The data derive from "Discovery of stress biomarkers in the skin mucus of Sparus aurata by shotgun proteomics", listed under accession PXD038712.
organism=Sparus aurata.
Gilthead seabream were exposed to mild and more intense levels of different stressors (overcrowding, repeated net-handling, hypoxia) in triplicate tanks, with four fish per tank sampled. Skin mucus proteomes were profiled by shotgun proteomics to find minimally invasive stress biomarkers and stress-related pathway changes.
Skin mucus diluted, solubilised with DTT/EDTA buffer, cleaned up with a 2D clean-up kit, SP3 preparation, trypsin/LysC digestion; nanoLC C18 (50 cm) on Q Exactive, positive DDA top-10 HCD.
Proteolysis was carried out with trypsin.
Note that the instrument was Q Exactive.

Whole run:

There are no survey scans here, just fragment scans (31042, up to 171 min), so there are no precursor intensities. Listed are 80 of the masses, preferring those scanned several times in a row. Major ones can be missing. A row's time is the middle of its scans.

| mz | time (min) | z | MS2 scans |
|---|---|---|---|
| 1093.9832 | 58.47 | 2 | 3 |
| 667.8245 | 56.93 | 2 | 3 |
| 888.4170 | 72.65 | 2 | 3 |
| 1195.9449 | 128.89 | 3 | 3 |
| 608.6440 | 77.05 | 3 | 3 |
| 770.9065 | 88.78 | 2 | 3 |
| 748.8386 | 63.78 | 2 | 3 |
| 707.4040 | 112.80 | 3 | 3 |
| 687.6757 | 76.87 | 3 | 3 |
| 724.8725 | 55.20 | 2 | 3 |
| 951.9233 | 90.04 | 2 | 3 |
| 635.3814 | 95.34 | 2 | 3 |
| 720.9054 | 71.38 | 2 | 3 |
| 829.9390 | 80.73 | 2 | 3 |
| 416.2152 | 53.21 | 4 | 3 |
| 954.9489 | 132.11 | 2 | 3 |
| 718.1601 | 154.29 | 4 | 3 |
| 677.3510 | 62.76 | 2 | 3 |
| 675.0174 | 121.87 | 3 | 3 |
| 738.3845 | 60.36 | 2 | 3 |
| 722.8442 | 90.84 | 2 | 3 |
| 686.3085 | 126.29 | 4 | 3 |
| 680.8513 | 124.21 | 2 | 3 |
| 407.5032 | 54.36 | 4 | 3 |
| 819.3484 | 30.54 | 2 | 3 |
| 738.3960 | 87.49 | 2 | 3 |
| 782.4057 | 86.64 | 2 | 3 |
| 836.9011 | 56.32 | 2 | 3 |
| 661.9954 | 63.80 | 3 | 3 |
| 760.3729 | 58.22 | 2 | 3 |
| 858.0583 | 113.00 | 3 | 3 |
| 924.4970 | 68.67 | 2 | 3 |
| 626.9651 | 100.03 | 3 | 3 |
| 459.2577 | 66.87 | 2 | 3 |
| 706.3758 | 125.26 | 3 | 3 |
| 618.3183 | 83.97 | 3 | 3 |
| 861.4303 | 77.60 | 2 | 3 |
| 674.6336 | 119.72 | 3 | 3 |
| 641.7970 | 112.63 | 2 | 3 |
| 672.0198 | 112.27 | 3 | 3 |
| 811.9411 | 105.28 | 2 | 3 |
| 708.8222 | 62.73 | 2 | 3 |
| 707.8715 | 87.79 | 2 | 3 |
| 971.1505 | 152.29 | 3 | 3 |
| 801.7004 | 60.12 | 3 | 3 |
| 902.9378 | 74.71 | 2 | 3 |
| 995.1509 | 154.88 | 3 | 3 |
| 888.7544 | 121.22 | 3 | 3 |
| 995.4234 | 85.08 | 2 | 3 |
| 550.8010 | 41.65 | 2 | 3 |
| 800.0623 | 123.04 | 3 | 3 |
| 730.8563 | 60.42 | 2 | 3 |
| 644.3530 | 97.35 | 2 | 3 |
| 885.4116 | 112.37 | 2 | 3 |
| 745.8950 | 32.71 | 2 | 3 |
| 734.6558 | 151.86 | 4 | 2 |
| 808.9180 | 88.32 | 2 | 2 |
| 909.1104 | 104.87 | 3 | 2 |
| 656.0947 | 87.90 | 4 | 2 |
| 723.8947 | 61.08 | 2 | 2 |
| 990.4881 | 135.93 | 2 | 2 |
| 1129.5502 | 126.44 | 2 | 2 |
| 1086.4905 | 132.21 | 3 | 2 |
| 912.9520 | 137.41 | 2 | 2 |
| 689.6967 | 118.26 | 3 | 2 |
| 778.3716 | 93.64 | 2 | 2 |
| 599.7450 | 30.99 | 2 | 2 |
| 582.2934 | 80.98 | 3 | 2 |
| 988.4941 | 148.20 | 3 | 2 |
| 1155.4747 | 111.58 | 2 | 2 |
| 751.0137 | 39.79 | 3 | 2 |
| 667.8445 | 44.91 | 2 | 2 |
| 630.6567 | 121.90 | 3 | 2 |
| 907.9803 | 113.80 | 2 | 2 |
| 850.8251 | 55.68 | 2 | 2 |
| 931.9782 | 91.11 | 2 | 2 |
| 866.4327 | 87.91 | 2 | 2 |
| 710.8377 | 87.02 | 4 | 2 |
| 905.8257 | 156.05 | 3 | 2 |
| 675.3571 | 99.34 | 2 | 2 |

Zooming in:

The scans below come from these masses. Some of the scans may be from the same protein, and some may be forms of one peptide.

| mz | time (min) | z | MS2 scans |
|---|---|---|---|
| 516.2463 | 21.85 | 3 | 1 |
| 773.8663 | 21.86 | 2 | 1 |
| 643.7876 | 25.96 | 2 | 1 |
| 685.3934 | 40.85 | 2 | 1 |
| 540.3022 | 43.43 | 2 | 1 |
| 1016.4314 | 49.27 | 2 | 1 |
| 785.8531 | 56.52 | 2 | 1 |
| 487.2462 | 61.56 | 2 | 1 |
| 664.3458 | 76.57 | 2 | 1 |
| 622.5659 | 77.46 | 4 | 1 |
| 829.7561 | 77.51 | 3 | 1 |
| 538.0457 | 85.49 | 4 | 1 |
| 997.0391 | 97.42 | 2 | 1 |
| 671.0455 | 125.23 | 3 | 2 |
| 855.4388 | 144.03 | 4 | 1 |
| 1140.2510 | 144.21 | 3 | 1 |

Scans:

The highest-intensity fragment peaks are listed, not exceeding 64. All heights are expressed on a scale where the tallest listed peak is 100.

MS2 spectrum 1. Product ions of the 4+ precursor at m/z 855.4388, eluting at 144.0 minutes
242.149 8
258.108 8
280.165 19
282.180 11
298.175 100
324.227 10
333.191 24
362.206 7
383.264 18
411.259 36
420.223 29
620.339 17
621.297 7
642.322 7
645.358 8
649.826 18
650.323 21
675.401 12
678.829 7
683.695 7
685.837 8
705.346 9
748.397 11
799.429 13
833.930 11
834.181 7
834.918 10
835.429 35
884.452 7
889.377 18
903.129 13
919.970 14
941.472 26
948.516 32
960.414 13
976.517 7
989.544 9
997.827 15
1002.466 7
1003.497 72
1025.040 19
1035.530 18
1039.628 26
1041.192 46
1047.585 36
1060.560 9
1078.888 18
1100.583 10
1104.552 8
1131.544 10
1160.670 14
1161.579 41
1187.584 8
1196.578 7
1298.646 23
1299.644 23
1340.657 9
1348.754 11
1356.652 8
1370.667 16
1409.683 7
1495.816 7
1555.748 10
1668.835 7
Peptide call: SPLLWDTSRQDAPLAVLEQHGDQLQSLSWK
Posterior probability: 99%
From: Coronin (CORO7, A0A671Y994)
Peaks accounted for: int QL (242.15); int EQ (258.11); b3-H2O+ (280.17); int APL (282.18); b3+ (298.18); int PLL (324.23); y2+ (333.19); a4+ (383.26); b4+ (411.26); y3+ (420.22); y5+ (620.34); y11++ (649.83); b11++ (650.32); y18+++ (683.70); b12++ (685.84); y12-NH3++ (705.35); y6+ (748.40); y14++ (834.92); y15++ (884.45); y24+++ (903.13); y16++ (919.97); y25+++ (941.47); y17++ (976.52); y8+ (989.54); y26+++ (1003.50); y18++ (1025.04); y27+++ (1041.19); y19++ (1060.56); y28+++ (1078.89); y10+ (1161.58); y11+ (1298.65); y11+ M+1 (1299.64); b12+ (1370.67); y12-NH3+ (1409.68); y13+ (1555.75); y14+ (1668.84)

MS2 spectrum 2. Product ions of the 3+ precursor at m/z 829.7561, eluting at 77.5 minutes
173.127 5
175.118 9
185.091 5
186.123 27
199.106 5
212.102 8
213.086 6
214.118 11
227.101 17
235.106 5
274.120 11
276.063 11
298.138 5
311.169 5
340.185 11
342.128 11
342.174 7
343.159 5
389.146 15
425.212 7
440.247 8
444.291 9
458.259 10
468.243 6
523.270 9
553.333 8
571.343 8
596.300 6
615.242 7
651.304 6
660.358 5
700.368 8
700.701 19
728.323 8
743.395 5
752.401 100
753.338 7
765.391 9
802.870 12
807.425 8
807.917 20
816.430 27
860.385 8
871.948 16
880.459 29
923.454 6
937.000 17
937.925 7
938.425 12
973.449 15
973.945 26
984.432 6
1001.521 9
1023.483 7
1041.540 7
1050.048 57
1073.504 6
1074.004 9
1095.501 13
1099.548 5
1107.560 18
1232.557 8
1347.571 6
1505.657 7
Peptide call: LC(+57.02)DPELQQPSSPELTLRPGHGR
Posterior probability: 90%
From: Coronin (CORO7, A0A671Y994)
Peaks accounted for: y1+ (175.12); int PS (185.09); int PE-CO (199.11); int DP (213.09); int PE (227.10); b2+ (274.12); int C(+57.02)D (276.06); int PEL (340.19); int DPE (342.13); b3+ (389.15); int PELQ (468.24); y5+ (523.27); int PELQQ (596.30); b5+ (615.24); y12++ (660.36); y19+++ (700.37); y19+++ M+1 (700.70); b6+ (728.32); y14-H2O++ (743.40); y14++ (752.40); y15-H2O++ (807.43); y15-NH3++ (807.92); y15++ (816.43); y16-NH3++ (871.95); y16++ (880.46); y17++ (937.00); b8+ (984.43); y18++ (1001.52); y19-NH3++ (1041.54); y19++ (1050.05); y20++ (1107.56)

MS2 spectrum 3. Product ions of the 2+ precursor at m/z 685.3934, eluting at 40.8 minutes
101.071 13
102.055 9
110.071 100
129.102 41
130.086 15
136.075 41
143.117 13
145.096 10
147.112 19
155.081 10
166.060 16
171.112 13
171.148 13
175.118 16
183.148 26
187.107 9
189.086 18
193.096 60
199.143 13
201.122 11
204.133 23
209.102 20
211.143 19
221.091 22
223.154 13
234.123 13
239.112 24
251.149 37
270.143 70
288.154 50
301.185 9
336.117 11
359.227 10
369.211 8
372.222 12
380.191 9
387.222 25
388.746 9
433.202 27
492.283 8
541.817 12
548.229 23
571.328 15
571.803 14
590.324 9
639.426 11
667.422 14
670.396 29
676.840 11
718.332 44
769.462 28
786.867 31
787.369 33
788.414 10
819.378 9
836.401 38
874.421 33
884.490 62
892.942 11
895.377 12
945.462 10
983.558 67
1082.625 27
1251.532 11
Peptide call: TSVVVDVVNRPGK
Posterior probability: 99%
From: Acylamino-acid-releasing enzyme (apeh, A0A671UZN5)
Peaks accounted for: y1-H2O+ (129.10); y1-NH3+ (130.09); y1+ (147.11); y2-NH3+ (187.11); b2+ (189.09); y2+ (204.13); b3-H2O+ (270.14); b3+ (288.15); y3+ (301.19); a4+ (359.23); b4-H2O+ (369.21); b4+ (387.22); y9++ (492.28); y10++ (541.82); y5+ (571.33); y6+ (670.40); y7+ (769.46); y8+ (884.49); y9+ (983.56); y10+ (1082.63)

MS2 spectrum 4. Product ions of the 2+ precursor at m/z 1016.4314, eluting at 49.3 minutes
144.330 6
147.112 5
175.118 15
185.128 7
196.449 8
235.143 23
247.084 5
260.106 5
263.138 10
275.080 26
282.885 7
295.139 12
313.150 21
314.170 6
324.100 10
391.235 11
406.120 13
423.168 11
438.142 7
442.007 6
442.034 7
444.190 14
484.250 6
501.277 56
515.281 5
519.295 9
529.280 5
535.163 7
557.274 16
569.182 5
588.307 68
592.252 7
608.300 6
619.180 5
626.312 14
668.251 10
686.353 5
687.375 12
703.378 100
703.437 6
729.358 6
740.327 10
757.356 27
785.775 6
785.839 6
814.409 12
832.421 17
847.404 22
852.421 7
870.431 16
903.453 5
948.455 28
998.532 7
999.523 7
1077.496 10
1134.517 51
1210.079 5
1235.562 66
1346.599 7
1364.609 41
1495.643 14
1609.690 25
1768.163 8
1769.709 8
Peptide call: VYC(+57.02)NMETGETC(+57.02)VSPTQR
Posterior probability: 99%
From: Collagen, type I, alpha 1a (col1a1a, A0A671YMN4)
Peaks accounted for: y1+ (175.12); a2+ (235.14); int C(+57.02)N-CO (247.08); int C(+57.02)V (260.11); b2+ (263.14); int C(+57.02)N (275.08); int YC(+57.02) (324.10); int C(+57.02)NM (406.12); b3+ (423.17); int YC(+57.02)N (438.14); int C(+57.02)VSP (444.19); y4-NH3+ (484.25); y4+ (501.28); int C(+57.02)NME (535.16); int YC(+57.02)NM (569.18); y5+ (588.31); b5+ (668.25); y6+ (687.38); y7+ (847.40); y8+ (948.46); y9+ (1077.50); y10+ (1134.52); y11+ (1235.56); y12-H2O+ (1346.60); y12+ (1364.61); y13+ (1495.64); y14+ (1609.69); y15+ (1769.71)

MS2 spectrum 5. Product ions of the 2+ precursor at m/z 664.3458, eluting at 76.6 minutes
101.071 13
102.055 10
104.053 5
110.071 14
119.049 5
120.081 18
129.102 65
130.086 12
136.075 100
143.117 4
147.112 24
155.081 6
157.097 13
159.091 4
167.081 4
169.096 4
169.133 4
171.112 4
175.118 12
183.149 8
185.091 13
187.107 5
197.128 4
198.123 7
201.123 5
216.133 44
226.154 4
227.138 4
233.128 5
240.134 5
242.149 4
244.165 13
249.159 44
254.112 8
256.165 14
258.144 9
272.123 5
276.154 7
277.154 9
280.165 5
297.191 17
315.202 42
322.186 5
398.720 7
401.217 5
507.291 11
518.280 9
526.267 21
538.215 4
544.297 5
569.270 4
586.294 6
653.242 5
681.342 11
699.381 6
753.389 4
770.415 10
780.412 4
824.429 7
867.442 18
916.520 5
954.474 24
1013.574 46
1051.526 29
Peptide call: YLPSSVYLEEK
Posterior probability: 99%
From: Coronin (CORO7, A0A671Y994)
Peaks accounted for: E immonium (102.06); y1-H2O+ (129.10); y1-NH3+ (130.09); Y immonium (136.08); y1+ (147.11); a2+ (249.16); int PSS-H2O (254.11); y2-H2O+ (258.14); int PSS (272.12); y2+ (276.15); b2+ (277.15); y4+ (518.28); y9++ (526.27); y5+ (681.34); y6+ (780.41); y7+ (867.44); y8+ (954.47); y9+ (1051.53)

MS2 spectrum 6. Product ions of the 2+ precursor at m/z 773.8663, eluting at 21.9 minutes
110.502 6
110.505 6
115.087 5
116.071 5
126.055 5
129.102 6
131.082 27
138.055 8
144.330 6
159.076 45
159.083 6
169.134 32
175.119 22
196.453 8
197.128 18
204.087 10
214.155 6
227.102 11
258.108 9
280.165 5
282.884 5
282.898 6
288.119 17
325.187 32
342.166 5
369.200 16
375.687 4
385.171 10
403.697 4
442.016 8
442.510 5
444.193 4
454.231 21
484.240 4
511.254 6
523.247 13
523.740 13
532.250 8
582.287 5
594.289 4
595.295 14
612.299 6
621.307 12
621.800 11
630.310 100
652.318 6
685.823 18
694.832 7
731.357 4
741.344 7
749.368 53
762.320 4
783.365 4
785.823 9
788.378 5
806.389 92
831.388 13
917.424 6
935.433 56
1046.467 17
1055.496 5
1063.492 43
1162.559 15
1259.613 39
Peptide call: SAEPVQEGPGPEGHR
Posterior probability: 99%
From: Coronin (CORO7, A0A671Y994)
Peaks accounted for: a2+ (131.08); b2+ (159.08); int PV-CO (169.13); y1+ (175.12); int PV (197.13); int EP (227.10); int QE (258.11); b3+ (288.12); int PVQ (325.19); y3+ (369.20); b4+ (385.17); y8++ (403.70); int EPVQ (454.23); b5+ (484.24); int PVQEG (511.25); y10-H2O++ (523.25); y10-NH3++ (523.74); y10++ (532.25); b6-H2O+ (594.29); y5+ (595.30); b6+ (612.30); y12-H2O++ (621.31); y12-NH3++ (621.80); y12++ (630.31); y6+ (652.32); y13-H2O++ (685.82); y13++ (694.83); y7-H2O+ (731.36); b7+ (741.34); y7+ (749.37); y8-H2O+ (788.38); y8+ (806.39); y9-H2O+ (917.42); y9+ (935.43); y10-NH3+ (1046.47); y10+ (1063.49); y11+ (1162.56); y12+ (1259.61)

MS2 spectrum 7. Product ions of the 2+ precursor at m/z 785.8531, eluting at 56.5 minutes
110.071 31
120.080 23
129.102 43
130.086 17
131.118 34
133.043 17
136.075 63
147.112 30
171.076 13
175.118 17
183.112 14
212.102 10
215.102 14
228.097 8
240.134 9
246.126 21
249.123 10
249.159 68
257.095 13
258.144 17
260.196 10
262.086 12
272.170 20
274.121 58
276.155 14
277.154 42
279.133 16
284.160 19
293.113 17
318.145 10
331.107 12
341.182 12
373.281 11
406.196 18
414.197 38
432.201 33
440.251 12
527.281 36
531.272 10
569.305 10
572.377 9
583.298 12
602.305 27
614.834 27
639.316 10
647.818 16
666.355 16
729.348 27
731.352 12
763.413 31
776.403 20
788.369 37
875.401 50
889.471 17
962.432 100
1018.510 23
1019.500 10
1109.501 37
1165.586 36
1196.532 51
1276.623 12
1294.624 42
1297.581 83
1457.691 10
Peptide call: IC(+57.02)TSFSSGEAVC(+57.02)PR
Posterior probability: 99%
From: 18S rRNA (pseudouridine(1248)-N1)-methyltransferase (EMG1, A0A671WFQ6)
Peaks accounted for: F immonium (120.08); C(cam) immonium (133.04); y1+ (175.12); a2+ (246.13); y2+ (272.17); b2+ (274.12); y3+ (432.20); y4+ (531.27); y5+ (602.31); y6+ (731.35); y7+ (788.37); y8+ (875.40); y9+ (962.43); y10+ (1109.50); y11+ (1196.53); y12+ (1297.58)
Another precursor seems to contribute: IYEFENTRIEEK/2 at m/z 785.89, with y1+ (147.11); y2+ (276.16); b2+ (277.15); b3+ (406.20); y7+ (889.47); y8+ (1018.51); y9+ (1165.59); y10+ (1294.62); y11+ (1457.69)

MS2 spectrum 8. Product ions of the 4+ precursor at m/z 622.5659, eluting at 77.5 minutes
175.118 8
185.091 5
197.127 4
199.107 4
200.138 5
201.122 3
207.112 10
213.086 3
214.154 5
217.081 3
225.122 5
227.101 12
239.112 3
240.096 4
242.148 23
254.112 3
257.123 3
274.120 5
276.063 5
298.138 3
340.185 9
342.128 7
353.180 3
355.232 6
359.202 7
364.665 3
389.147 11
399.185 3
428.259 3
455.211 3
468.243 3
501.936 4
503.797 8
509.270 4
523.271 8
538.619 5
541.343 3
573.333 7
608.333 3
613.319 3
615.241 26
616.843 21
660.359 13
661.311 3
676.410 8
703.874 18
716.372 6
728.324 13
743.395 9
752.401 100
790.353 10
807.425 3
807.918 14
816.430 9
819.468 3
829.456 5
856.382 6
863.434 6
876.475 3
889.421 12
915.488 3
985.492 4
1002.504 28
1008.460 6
The same neutral mass as scan 2, in a different charge state and at about the same time. Shared peaks include scan 2's b3+, b5+, b6+, y1+, y5+, y12++, y14++ and y15++.
Peptide call: LC(+57.02)DPELQQPSSPELTLRPGHGR
Posterior probability: 99%
From: Coronin (CORO7, A0A671Y994)
Peaks accounted for: y1+ (175.12); int PS (185.09); int PE-CO (199.11); int DP (213.09); int LQ-CO (214.15); int PE (227.10); int LQ (242.15); int QQ (257.12); b2+ (274.12); int C(+57.02)D (276.06); int PEL (340.19); int DPE (342.13); b3+ (389.15); int DPEL (455.21); int PELQ (468.24); y14+++ (501.94); y9++ (503.80); y5+ (523.27); y11-NH3++ (608.33); b5+ (615.24); y11++ (616.84); y12++ (660.36); y13++ (703.87); b6+ (728.32); y14-H2O++ (743.40); y14++ (752.40); y15-H2O++ (807.43); y15-NH3++ (807.92); y15++ (816.43); b7+ (856.38); y8-NH3+ (876.48)

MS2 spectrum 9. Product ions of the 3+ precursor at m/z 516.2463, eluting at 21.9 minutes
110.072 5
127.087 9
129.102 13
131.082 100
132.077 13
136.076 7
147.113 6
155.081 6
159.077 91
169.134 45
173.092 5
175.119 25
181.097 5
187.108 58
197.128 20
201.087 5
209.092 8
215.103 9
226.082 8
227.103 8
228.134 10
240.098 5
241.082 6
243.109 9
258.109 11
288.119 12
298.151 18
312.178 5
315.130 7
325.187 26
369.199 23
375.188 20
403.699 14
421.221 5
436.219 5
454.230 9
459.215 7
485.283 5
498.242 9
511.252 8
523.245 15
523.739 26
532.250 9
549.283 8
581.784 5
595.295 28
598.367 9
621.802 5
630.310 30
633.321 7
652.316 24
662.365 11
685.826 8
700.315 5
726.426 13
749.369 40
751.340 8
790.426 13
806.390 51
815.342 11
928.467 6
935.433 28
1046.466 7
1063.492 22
The same neutral mass as scan 6, in a different charge state and at about the same time. Recurring here: that scan's y6+, y7+, y8+, y8++, y9+, y10+, y10++ and y12++.
Peptide call: SAEPVQEGPGPEGHR
Posterior probability: 99%
From: Coronin (CORO7, A0A671Y994)
Peaks accounted for: H immonium (110.07); int GP-CO (127.09); a2+ (131.08); int GP (155.08); b2+ (159.08); int PV-CO (169.13); int AE-CO (173.09); y1+ (175.12); int PV (197.13); int AE (201.09); int EP-H2O (209.09); int EP (227.10); int VQ (228.13); int QE-H2O (240.10); int QE (258.11); b3+ (288.12); y5++ (298.15); y2+ (312.18); int QEG (315.13); int PVQ (325.19); y3+ (369.20); y7++ (375.19); y8++ (403.70); int EPVQ (454.23); y9-H2O++ (459.22); y4+ (498.24); int PVQEG (511.25); y10-H2O++ (523.25); y10-NH3++ (523.74); y10++ (532.25); y11++ (581.78); y5+ (595.30); y12-NH3++ (621.80); y12++ (630.31); y6+ (652.32); y13-H2O++ (685.83); y7+ (749.37); y8+ (806.39); y9+ (935.43); y10-NH3+ (1046.47); y10+ (1063.49)

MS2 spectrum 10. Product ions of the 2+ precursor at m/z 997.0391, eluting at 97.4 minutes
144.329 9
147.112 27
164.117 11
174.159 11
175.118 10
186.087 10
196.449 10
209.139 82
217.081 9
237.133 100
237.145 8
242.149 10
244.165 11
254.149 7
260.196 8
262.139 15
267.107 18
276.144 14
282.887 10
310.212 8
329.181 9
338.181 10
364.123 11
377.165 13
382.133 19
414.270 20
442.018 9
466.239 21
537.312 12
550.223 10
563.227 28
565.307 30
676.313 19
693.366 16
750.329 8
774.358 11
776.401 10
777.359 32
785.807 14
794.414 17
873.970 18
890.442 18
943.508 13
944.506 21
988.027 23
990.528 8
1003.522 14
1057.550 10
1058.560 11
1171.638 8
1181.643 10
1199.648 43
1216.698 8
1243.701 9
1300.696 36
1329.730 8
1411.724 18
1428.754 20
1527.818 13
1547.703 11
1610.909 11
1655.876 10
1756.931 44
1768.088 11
Peptide call: HVTQVQTPVLLTLGEDDK
Posterior probability: 90%
From: Acylamino-acid-releasing enzyme (apeh, A0A671UZN5)
Peaks accounted for: y1+ (147.11); a2+ (209.14); b2+ (237.13); y2+ (262.14); int PVL (310.21); int VTQ (329.18); b3+ (338.18); y3+ (377.17); b4+ (466.24); a5+ (537.31); y5+ (563.23); b5+ (565.31); y6+ (676.31); b6+ (693.37); b7-H2O+ (776.40); y7+ (777.36); b7+ (794.41); y8+ (890.44); precursor-H2O++ (988.03); b9+ (990.53); y9+ (1003.52); y11-H2O+ (1181.64); y11+ (1199.65); b11+ (1216.70); y12+ (1300.70); y13-NH3+ (1411.72); y13+ (1428.75); y14+ (1527.82); y15+ (1655.88); y16+ (1756.93)

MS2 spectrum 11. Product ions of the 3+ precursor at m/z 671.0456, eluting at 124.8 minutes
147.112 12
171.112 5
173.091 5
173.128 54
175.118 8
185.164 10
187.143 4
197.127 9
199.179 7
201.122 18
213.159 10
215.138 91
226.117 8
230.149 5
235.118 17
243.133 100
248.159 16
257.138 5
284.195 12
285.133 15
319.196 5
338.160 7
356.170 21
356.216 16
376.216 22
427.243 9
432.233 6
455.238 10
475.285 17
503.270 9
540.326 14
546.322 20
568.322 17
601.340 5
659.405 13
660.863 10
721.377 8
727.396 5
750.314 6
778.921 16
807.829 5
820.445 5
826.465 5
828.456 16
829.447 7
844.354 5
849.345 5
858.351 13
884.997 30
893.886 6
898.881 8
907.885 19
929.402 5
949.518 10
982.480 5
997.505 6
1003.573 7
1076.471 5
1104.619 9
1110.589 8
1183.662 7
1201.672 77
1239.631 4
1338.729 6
Peptide call: LELVAFHPTSSGLLAVGATK
Posterior probability: 99%
From: Coronin (CORO7, A0A671Y994)
Peaks accounted for: y1+ (147.11); int VA (171.11); int AT (173.09); int LV-CO (185.16); int LV (213.16); a2+ (215.14); y2-H2O+ (230.15); int HP (235.12); b2+ (243.13); y2+ (248.16); int FH-CO (257.14); int LVA (284.20); int FH (285.13); y3+ (319.20); int AFH (356.17); b3+ (356.22); y4+ (376.22); int VAFH (455.24); y5+ (475.29); y6+ (546.32); y13++ (601.34); y7+ (659.41); y14-H2O++ (660.86); y16++ (778.92); y17++ (828.46); y18++ (885.00); y19++ (949.52); y11+ (1003.57); y12+ (1104.62); y13-H2O+ (1183.66); y13+ (1201.67); b12+ (1239.63); y14+ (1338.73)

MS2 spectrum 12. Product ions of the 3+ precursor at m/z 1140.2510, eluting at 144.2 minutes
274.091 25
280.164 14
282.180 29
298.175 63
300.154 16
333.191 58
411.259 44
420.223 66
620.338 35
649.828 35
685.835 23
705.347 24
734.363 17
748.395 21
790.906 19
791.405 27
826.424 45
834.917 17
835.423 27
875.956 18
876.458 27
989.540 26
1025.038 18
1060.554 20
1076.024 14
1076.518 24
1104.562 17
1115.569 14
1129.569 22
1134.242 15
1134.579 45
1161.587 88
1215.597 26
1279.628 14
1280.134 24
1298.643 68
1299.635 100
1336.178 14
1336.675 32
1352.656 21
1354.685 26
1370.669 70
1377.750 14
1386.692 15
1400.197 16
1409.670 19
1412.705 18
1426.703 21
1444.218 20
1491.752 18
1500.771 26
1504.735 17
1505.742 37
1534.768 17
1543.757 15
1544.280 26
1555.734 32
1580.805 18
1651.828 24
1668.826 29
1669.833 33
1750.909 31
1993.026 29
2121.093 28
The same neutral mass as scan 1, at another charge and at about the same time. Shared peaks include scan 1's y10+, y11+, y11++, y13+, y14+, y14++, y18++ and y19++.
Peptide call: SPLLWDTSRQDAPLAVLEQHGDQLQSLSWK
Posterior probability: 99%
From: Coronin (CORO7, A0A671Y994)
Peaks accounted for: b3-H2O+ (280.16); int APL (282.18); b3+ (298.18); y2+ (333.19); b4+ (411.26); y3+ (420.22); y5+ (620.34); y11++ (649.83); b12++ (685.84); y12-NH3++ (705.35); b13++ (734.36); y6+ (748.40); b14++ (790.91); b14++ M+1 (791.41); b15++ (826.42); y14++ (834.92); y14++ M+1 (835.42); b16++ (875.96); b16++ M+1 (876.46); y8+ (989.54); y18++ (1025.04); y19++ (1060.55); y9+ (1104.56); b20++ (1129.57); precursor-H2O+++ (1134.24); precursor-NH3+++ (1134.58); y10+ (1161.59); b22++ (1215.60); b23++ (1279.63); b23++ M+1 (1280.13); y11+ (1298.64); b11+ (1299.64); b24++ (1336.18); b24++ M+1 (1336.68); b12-H2O+ (1352.66); b12+ (1370.67); b25++ (1400.20); y12-NH3+ (1409.67); y12+ (1426.70); b27-NH3++ (1491.75); y26++ (1504.74); b28-H2O++ (1534.77); b28++ (1543.76); y13+ (1555.73); b14+ (1580.81); b15+ (1651.83); y14+ (1668.83); y14+ M+1 (1669.83); b16+ (1750.91); b18+ (1993.03); b19+ (2121.09)

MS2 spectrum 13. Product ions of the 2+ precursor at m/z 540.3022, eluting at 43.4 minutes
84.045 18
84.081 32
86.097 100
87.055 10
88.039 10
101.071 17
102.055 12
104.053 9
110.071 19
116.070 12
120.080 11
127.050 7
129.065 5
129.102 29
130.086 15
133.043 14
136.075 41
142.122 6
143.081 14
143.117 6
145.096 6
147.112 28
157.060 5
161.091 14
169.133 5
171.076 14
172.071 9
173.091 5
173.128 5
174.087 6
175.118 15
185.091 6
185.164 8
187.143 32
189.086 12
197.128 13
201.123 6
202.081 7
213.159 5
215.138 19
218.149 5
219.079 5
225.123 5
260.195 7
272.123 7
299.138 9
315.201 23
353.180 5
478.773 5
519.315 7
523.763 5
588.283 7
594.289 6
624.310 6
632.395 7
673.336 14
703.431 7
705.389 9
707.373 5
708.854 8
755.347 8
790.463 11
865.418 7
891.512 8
Peptide call: STTSALSTALK
Posterior probability: 99%
From: Glycine cleavage system H protein (gcshb, A0A671XL15)
Peaks accounted for: K-NH3 immonium (84.08); L/I immonium (86.10); y1-H2O+ (129.10); y1-NH3+ (130.09); y1+ (147.11); a2+ (161.09); b2-H2O+ (171.08); b2+ (189.09); y2+ (260.20); b3-H2O+ (272.12); y5+ (519.32); y6+ (632.40); y7+ (703.43); y8+ (790.46); y9+ (891.51)

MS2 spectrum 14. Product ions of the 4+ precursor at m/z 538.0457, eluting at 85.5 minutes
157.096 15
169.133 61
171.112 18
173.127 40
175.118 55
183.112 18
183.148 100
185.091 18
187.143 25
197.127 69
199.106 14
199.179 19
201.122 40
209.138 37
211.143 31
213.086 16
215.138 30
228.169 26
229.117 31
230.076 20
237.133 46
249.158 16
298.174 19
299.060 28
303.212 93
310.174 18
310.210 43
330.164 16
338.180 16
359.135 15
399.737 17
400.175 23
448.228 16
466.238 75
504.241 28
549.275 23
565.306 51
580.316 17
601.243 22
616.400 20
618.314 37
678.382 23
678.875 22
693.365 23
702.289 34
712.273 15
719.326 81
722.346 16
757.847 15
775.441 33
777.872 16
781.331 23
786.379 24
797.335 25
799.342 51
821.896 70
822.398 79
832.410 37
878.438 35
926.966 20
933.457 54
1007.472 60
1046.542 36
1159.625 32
Relative to scan 10, the neutral mass is about 156.09 Da heavier. Shared peaks include that scan's b2+, b3+, b4+, b5+ and b6+. Moved by the same mass: scan 10's y5+ to 719.33 (y6+ here), y6+ to 832.41 (y7+ here), y7+ to 933.46 (y8+ here), y8+ to 1046.54 (y9+ here), y9+ to 1159.63 (y10+ here).
Peptide call: HVTQVQTPVLLTLGEDDKR
Posterior probability: 99%
From: Acylamino-acid-releasing enzyme (apeh, A0A671UZN5)
Peaks accounted for: y1+ (175.12); a2+ (209.14); b2+ (237.13); int TPV (298.17); y2+ (303.21); int PVL (310.21); b3+ (338.18); b4-H2O+ (448.23); b4+ (466.24); b5+ (565.31); y10++ (580.32); y12++ (678.38); b6+ (693.37); y6+ (719.33); y7+ (832.41); y8+ (933.46); y9+ (1046.54); y10+ (1159.63)

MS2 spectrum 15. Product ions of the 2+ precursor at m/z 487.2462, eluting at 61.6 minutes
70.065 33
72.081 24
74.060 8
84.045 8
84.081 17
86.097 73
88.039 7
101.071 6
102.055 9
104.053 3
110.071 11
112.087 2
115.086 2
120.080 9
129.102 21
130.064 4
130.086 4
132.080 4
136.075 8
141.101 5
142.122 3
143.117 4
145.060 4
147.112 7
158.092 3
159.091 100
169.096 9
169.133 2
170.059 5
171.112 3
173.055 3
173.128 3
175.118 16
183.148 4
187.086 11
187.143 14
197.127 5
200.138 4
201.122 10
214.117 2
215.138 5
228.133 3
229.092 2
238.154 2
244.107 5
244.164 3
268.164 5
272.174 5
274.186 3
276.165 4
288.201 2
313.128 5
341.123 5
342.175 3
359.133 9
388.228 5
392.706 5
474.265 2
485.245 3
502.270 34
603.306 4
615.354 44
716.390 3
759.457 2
Peptide call: DGWINNVR
Posterior probability: 99%
From: Coronin (CORO7, A0A671Y994)
Peaks accounted for: V immonium (72.08); L/I immonium (86.10); a1+ (88.04); R-NH3 immonium (112.09); a2+ (145.06); y1-NH3+ (158.09); W immonium (159.09); b2+ (173.06); y1+ (175.12); int IN-CO (200.14); int NV (214.12); int IN (228.13); int NN (229.09); int GW (244.11); y2+ (274.19); b3-H2O+ (341.12); int INN (342.18); b3+ (359.13); y3+ (388.23); y6-NH3++ (392.71); y4-NH3+ (485.25); y4+ (502.27); y5+ (615.35)

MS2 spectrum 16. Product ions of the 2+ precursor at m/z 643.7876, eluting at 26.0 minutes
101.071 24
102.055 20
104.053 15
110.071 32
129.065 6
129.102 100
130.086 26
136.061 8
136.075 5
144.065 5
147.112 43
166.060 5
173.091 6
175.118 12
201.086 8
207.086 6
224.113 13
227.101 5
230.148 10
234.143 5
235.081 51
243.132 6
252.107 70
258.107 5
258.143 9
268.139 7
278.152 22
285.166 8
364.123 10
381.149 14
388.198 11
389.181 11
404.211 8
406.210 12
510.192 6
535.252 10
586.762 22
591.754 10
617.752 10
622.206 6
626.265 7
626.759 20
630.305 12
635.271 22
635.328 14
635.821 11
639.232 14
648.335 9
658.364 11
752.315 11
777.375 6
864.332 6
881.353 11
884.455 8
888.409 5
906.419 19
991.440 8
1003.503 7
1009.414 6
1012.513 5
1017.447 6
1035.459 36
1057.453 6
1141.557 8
Peptide call: NHEEELEQMK
Posterior probability: 99%
From: Si:ch211-243g18.2 (si:ch211-243g18.2, A0A671XZM5)
Peaks accounted for: Q immonium (101.07); E immonium (102.06); M immonium (104.05); H immonium (110.07); y1-H2O+ (129.10); y1-NH3+ (130.09); y1+ (147.11); a2+ (224.11); b2-NH3+ (235.08); int EL (243.13); b2+ (252.11); int EQ (258.11); y2+ (278.15); b3-NH3+ (364.12); b3+ (381.15); y3-H2O+ (388.20); y3-NH3+ (389.18); y3+ (406.21); b4+ (510.19); y4+ (535.25); y9++ (586.76); b5-NH3+ (622.21); precursor-NH3++ (635.27); b5+ (639.23); y5+ (648.34); b6+ (752.32); y6+ (777.38); b7-NH3+ (864.33); b7+ (881.35); y7-H2O+ (888.41); y7+ (906.42); b8+ (1009.41); y8-H2O+ (1017.45); y8+ (1035.46)

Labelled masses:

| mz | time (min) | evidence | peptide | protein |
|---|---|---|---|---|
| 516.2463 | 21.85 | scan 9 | SAEPVQEGPGPEGHR | CORO7 |
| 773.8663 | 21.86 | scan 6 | SAEPVQEGPGPEGHR | CORO7 |
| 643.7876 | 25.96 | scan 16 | NHEEELEQMK | si:ch211-243g18.2 |
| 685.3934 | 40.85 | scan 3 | TSVVVDVVNRPGK | apeh |
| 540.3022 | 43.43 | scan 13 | STTSALSTALK | gcshb |
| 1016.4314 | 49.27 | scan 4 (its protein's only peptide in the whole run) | VYC(+57.02)NMETGETC(+57.02)VSPTQR | col1a1a (rests on one peptide) |
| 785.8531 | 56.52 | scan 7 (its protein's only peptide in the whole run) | IC(+57.02)TSFSSGEAVC(+57.02)PR | EMG1 (rests on one peptide) |
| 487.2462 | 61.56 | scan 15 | DGWINNVR | CORO7 |
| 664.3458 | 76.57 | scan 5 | YLPSSVYLEEK | CORO7 |
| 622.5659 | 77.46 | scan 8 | LC(+57.02)DPELQQPSSPELTLRPGHGR | CORO7 |
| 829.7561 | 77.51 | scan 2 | LC(+57.02)DPELQQPSSPELTLRPGHGR | CORO7 |
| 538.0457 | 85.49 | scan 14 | HVTQVQTPVLLTLGEDDKR | apeh |
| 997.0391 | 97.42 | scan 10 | HVTQVQTPVLLTLGEDDK | apeh |
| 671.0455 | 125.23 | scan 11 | LELVAFHPTSSGLLAVGATK | CORO7 |
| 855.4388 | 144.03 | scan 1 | SPLLWDTSRQDAPLAVLEQHGDQLQSLSWK | CORO7 |
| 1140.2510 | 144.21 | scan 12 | SPLLWDTSRQDAPLAVLEQHGDQLQSLSWK | CORO7 |

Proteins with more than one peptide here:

- Scans 1, 2, 5, 6, 8, 9, 11, 12 and 15: 6 peptides of Coronin (CORO7, A0A671Y994). These scans cover residues 20-27, 109-180, 673-687 and 881-891 of its 930 residues.
- Scans 3, 10 and 14: 3 peptides of Acylamino-acid-releasing enzyme (apeh, A0A671UZN5). These scans cover residues 361-373 and 679-697 of its 752 residues.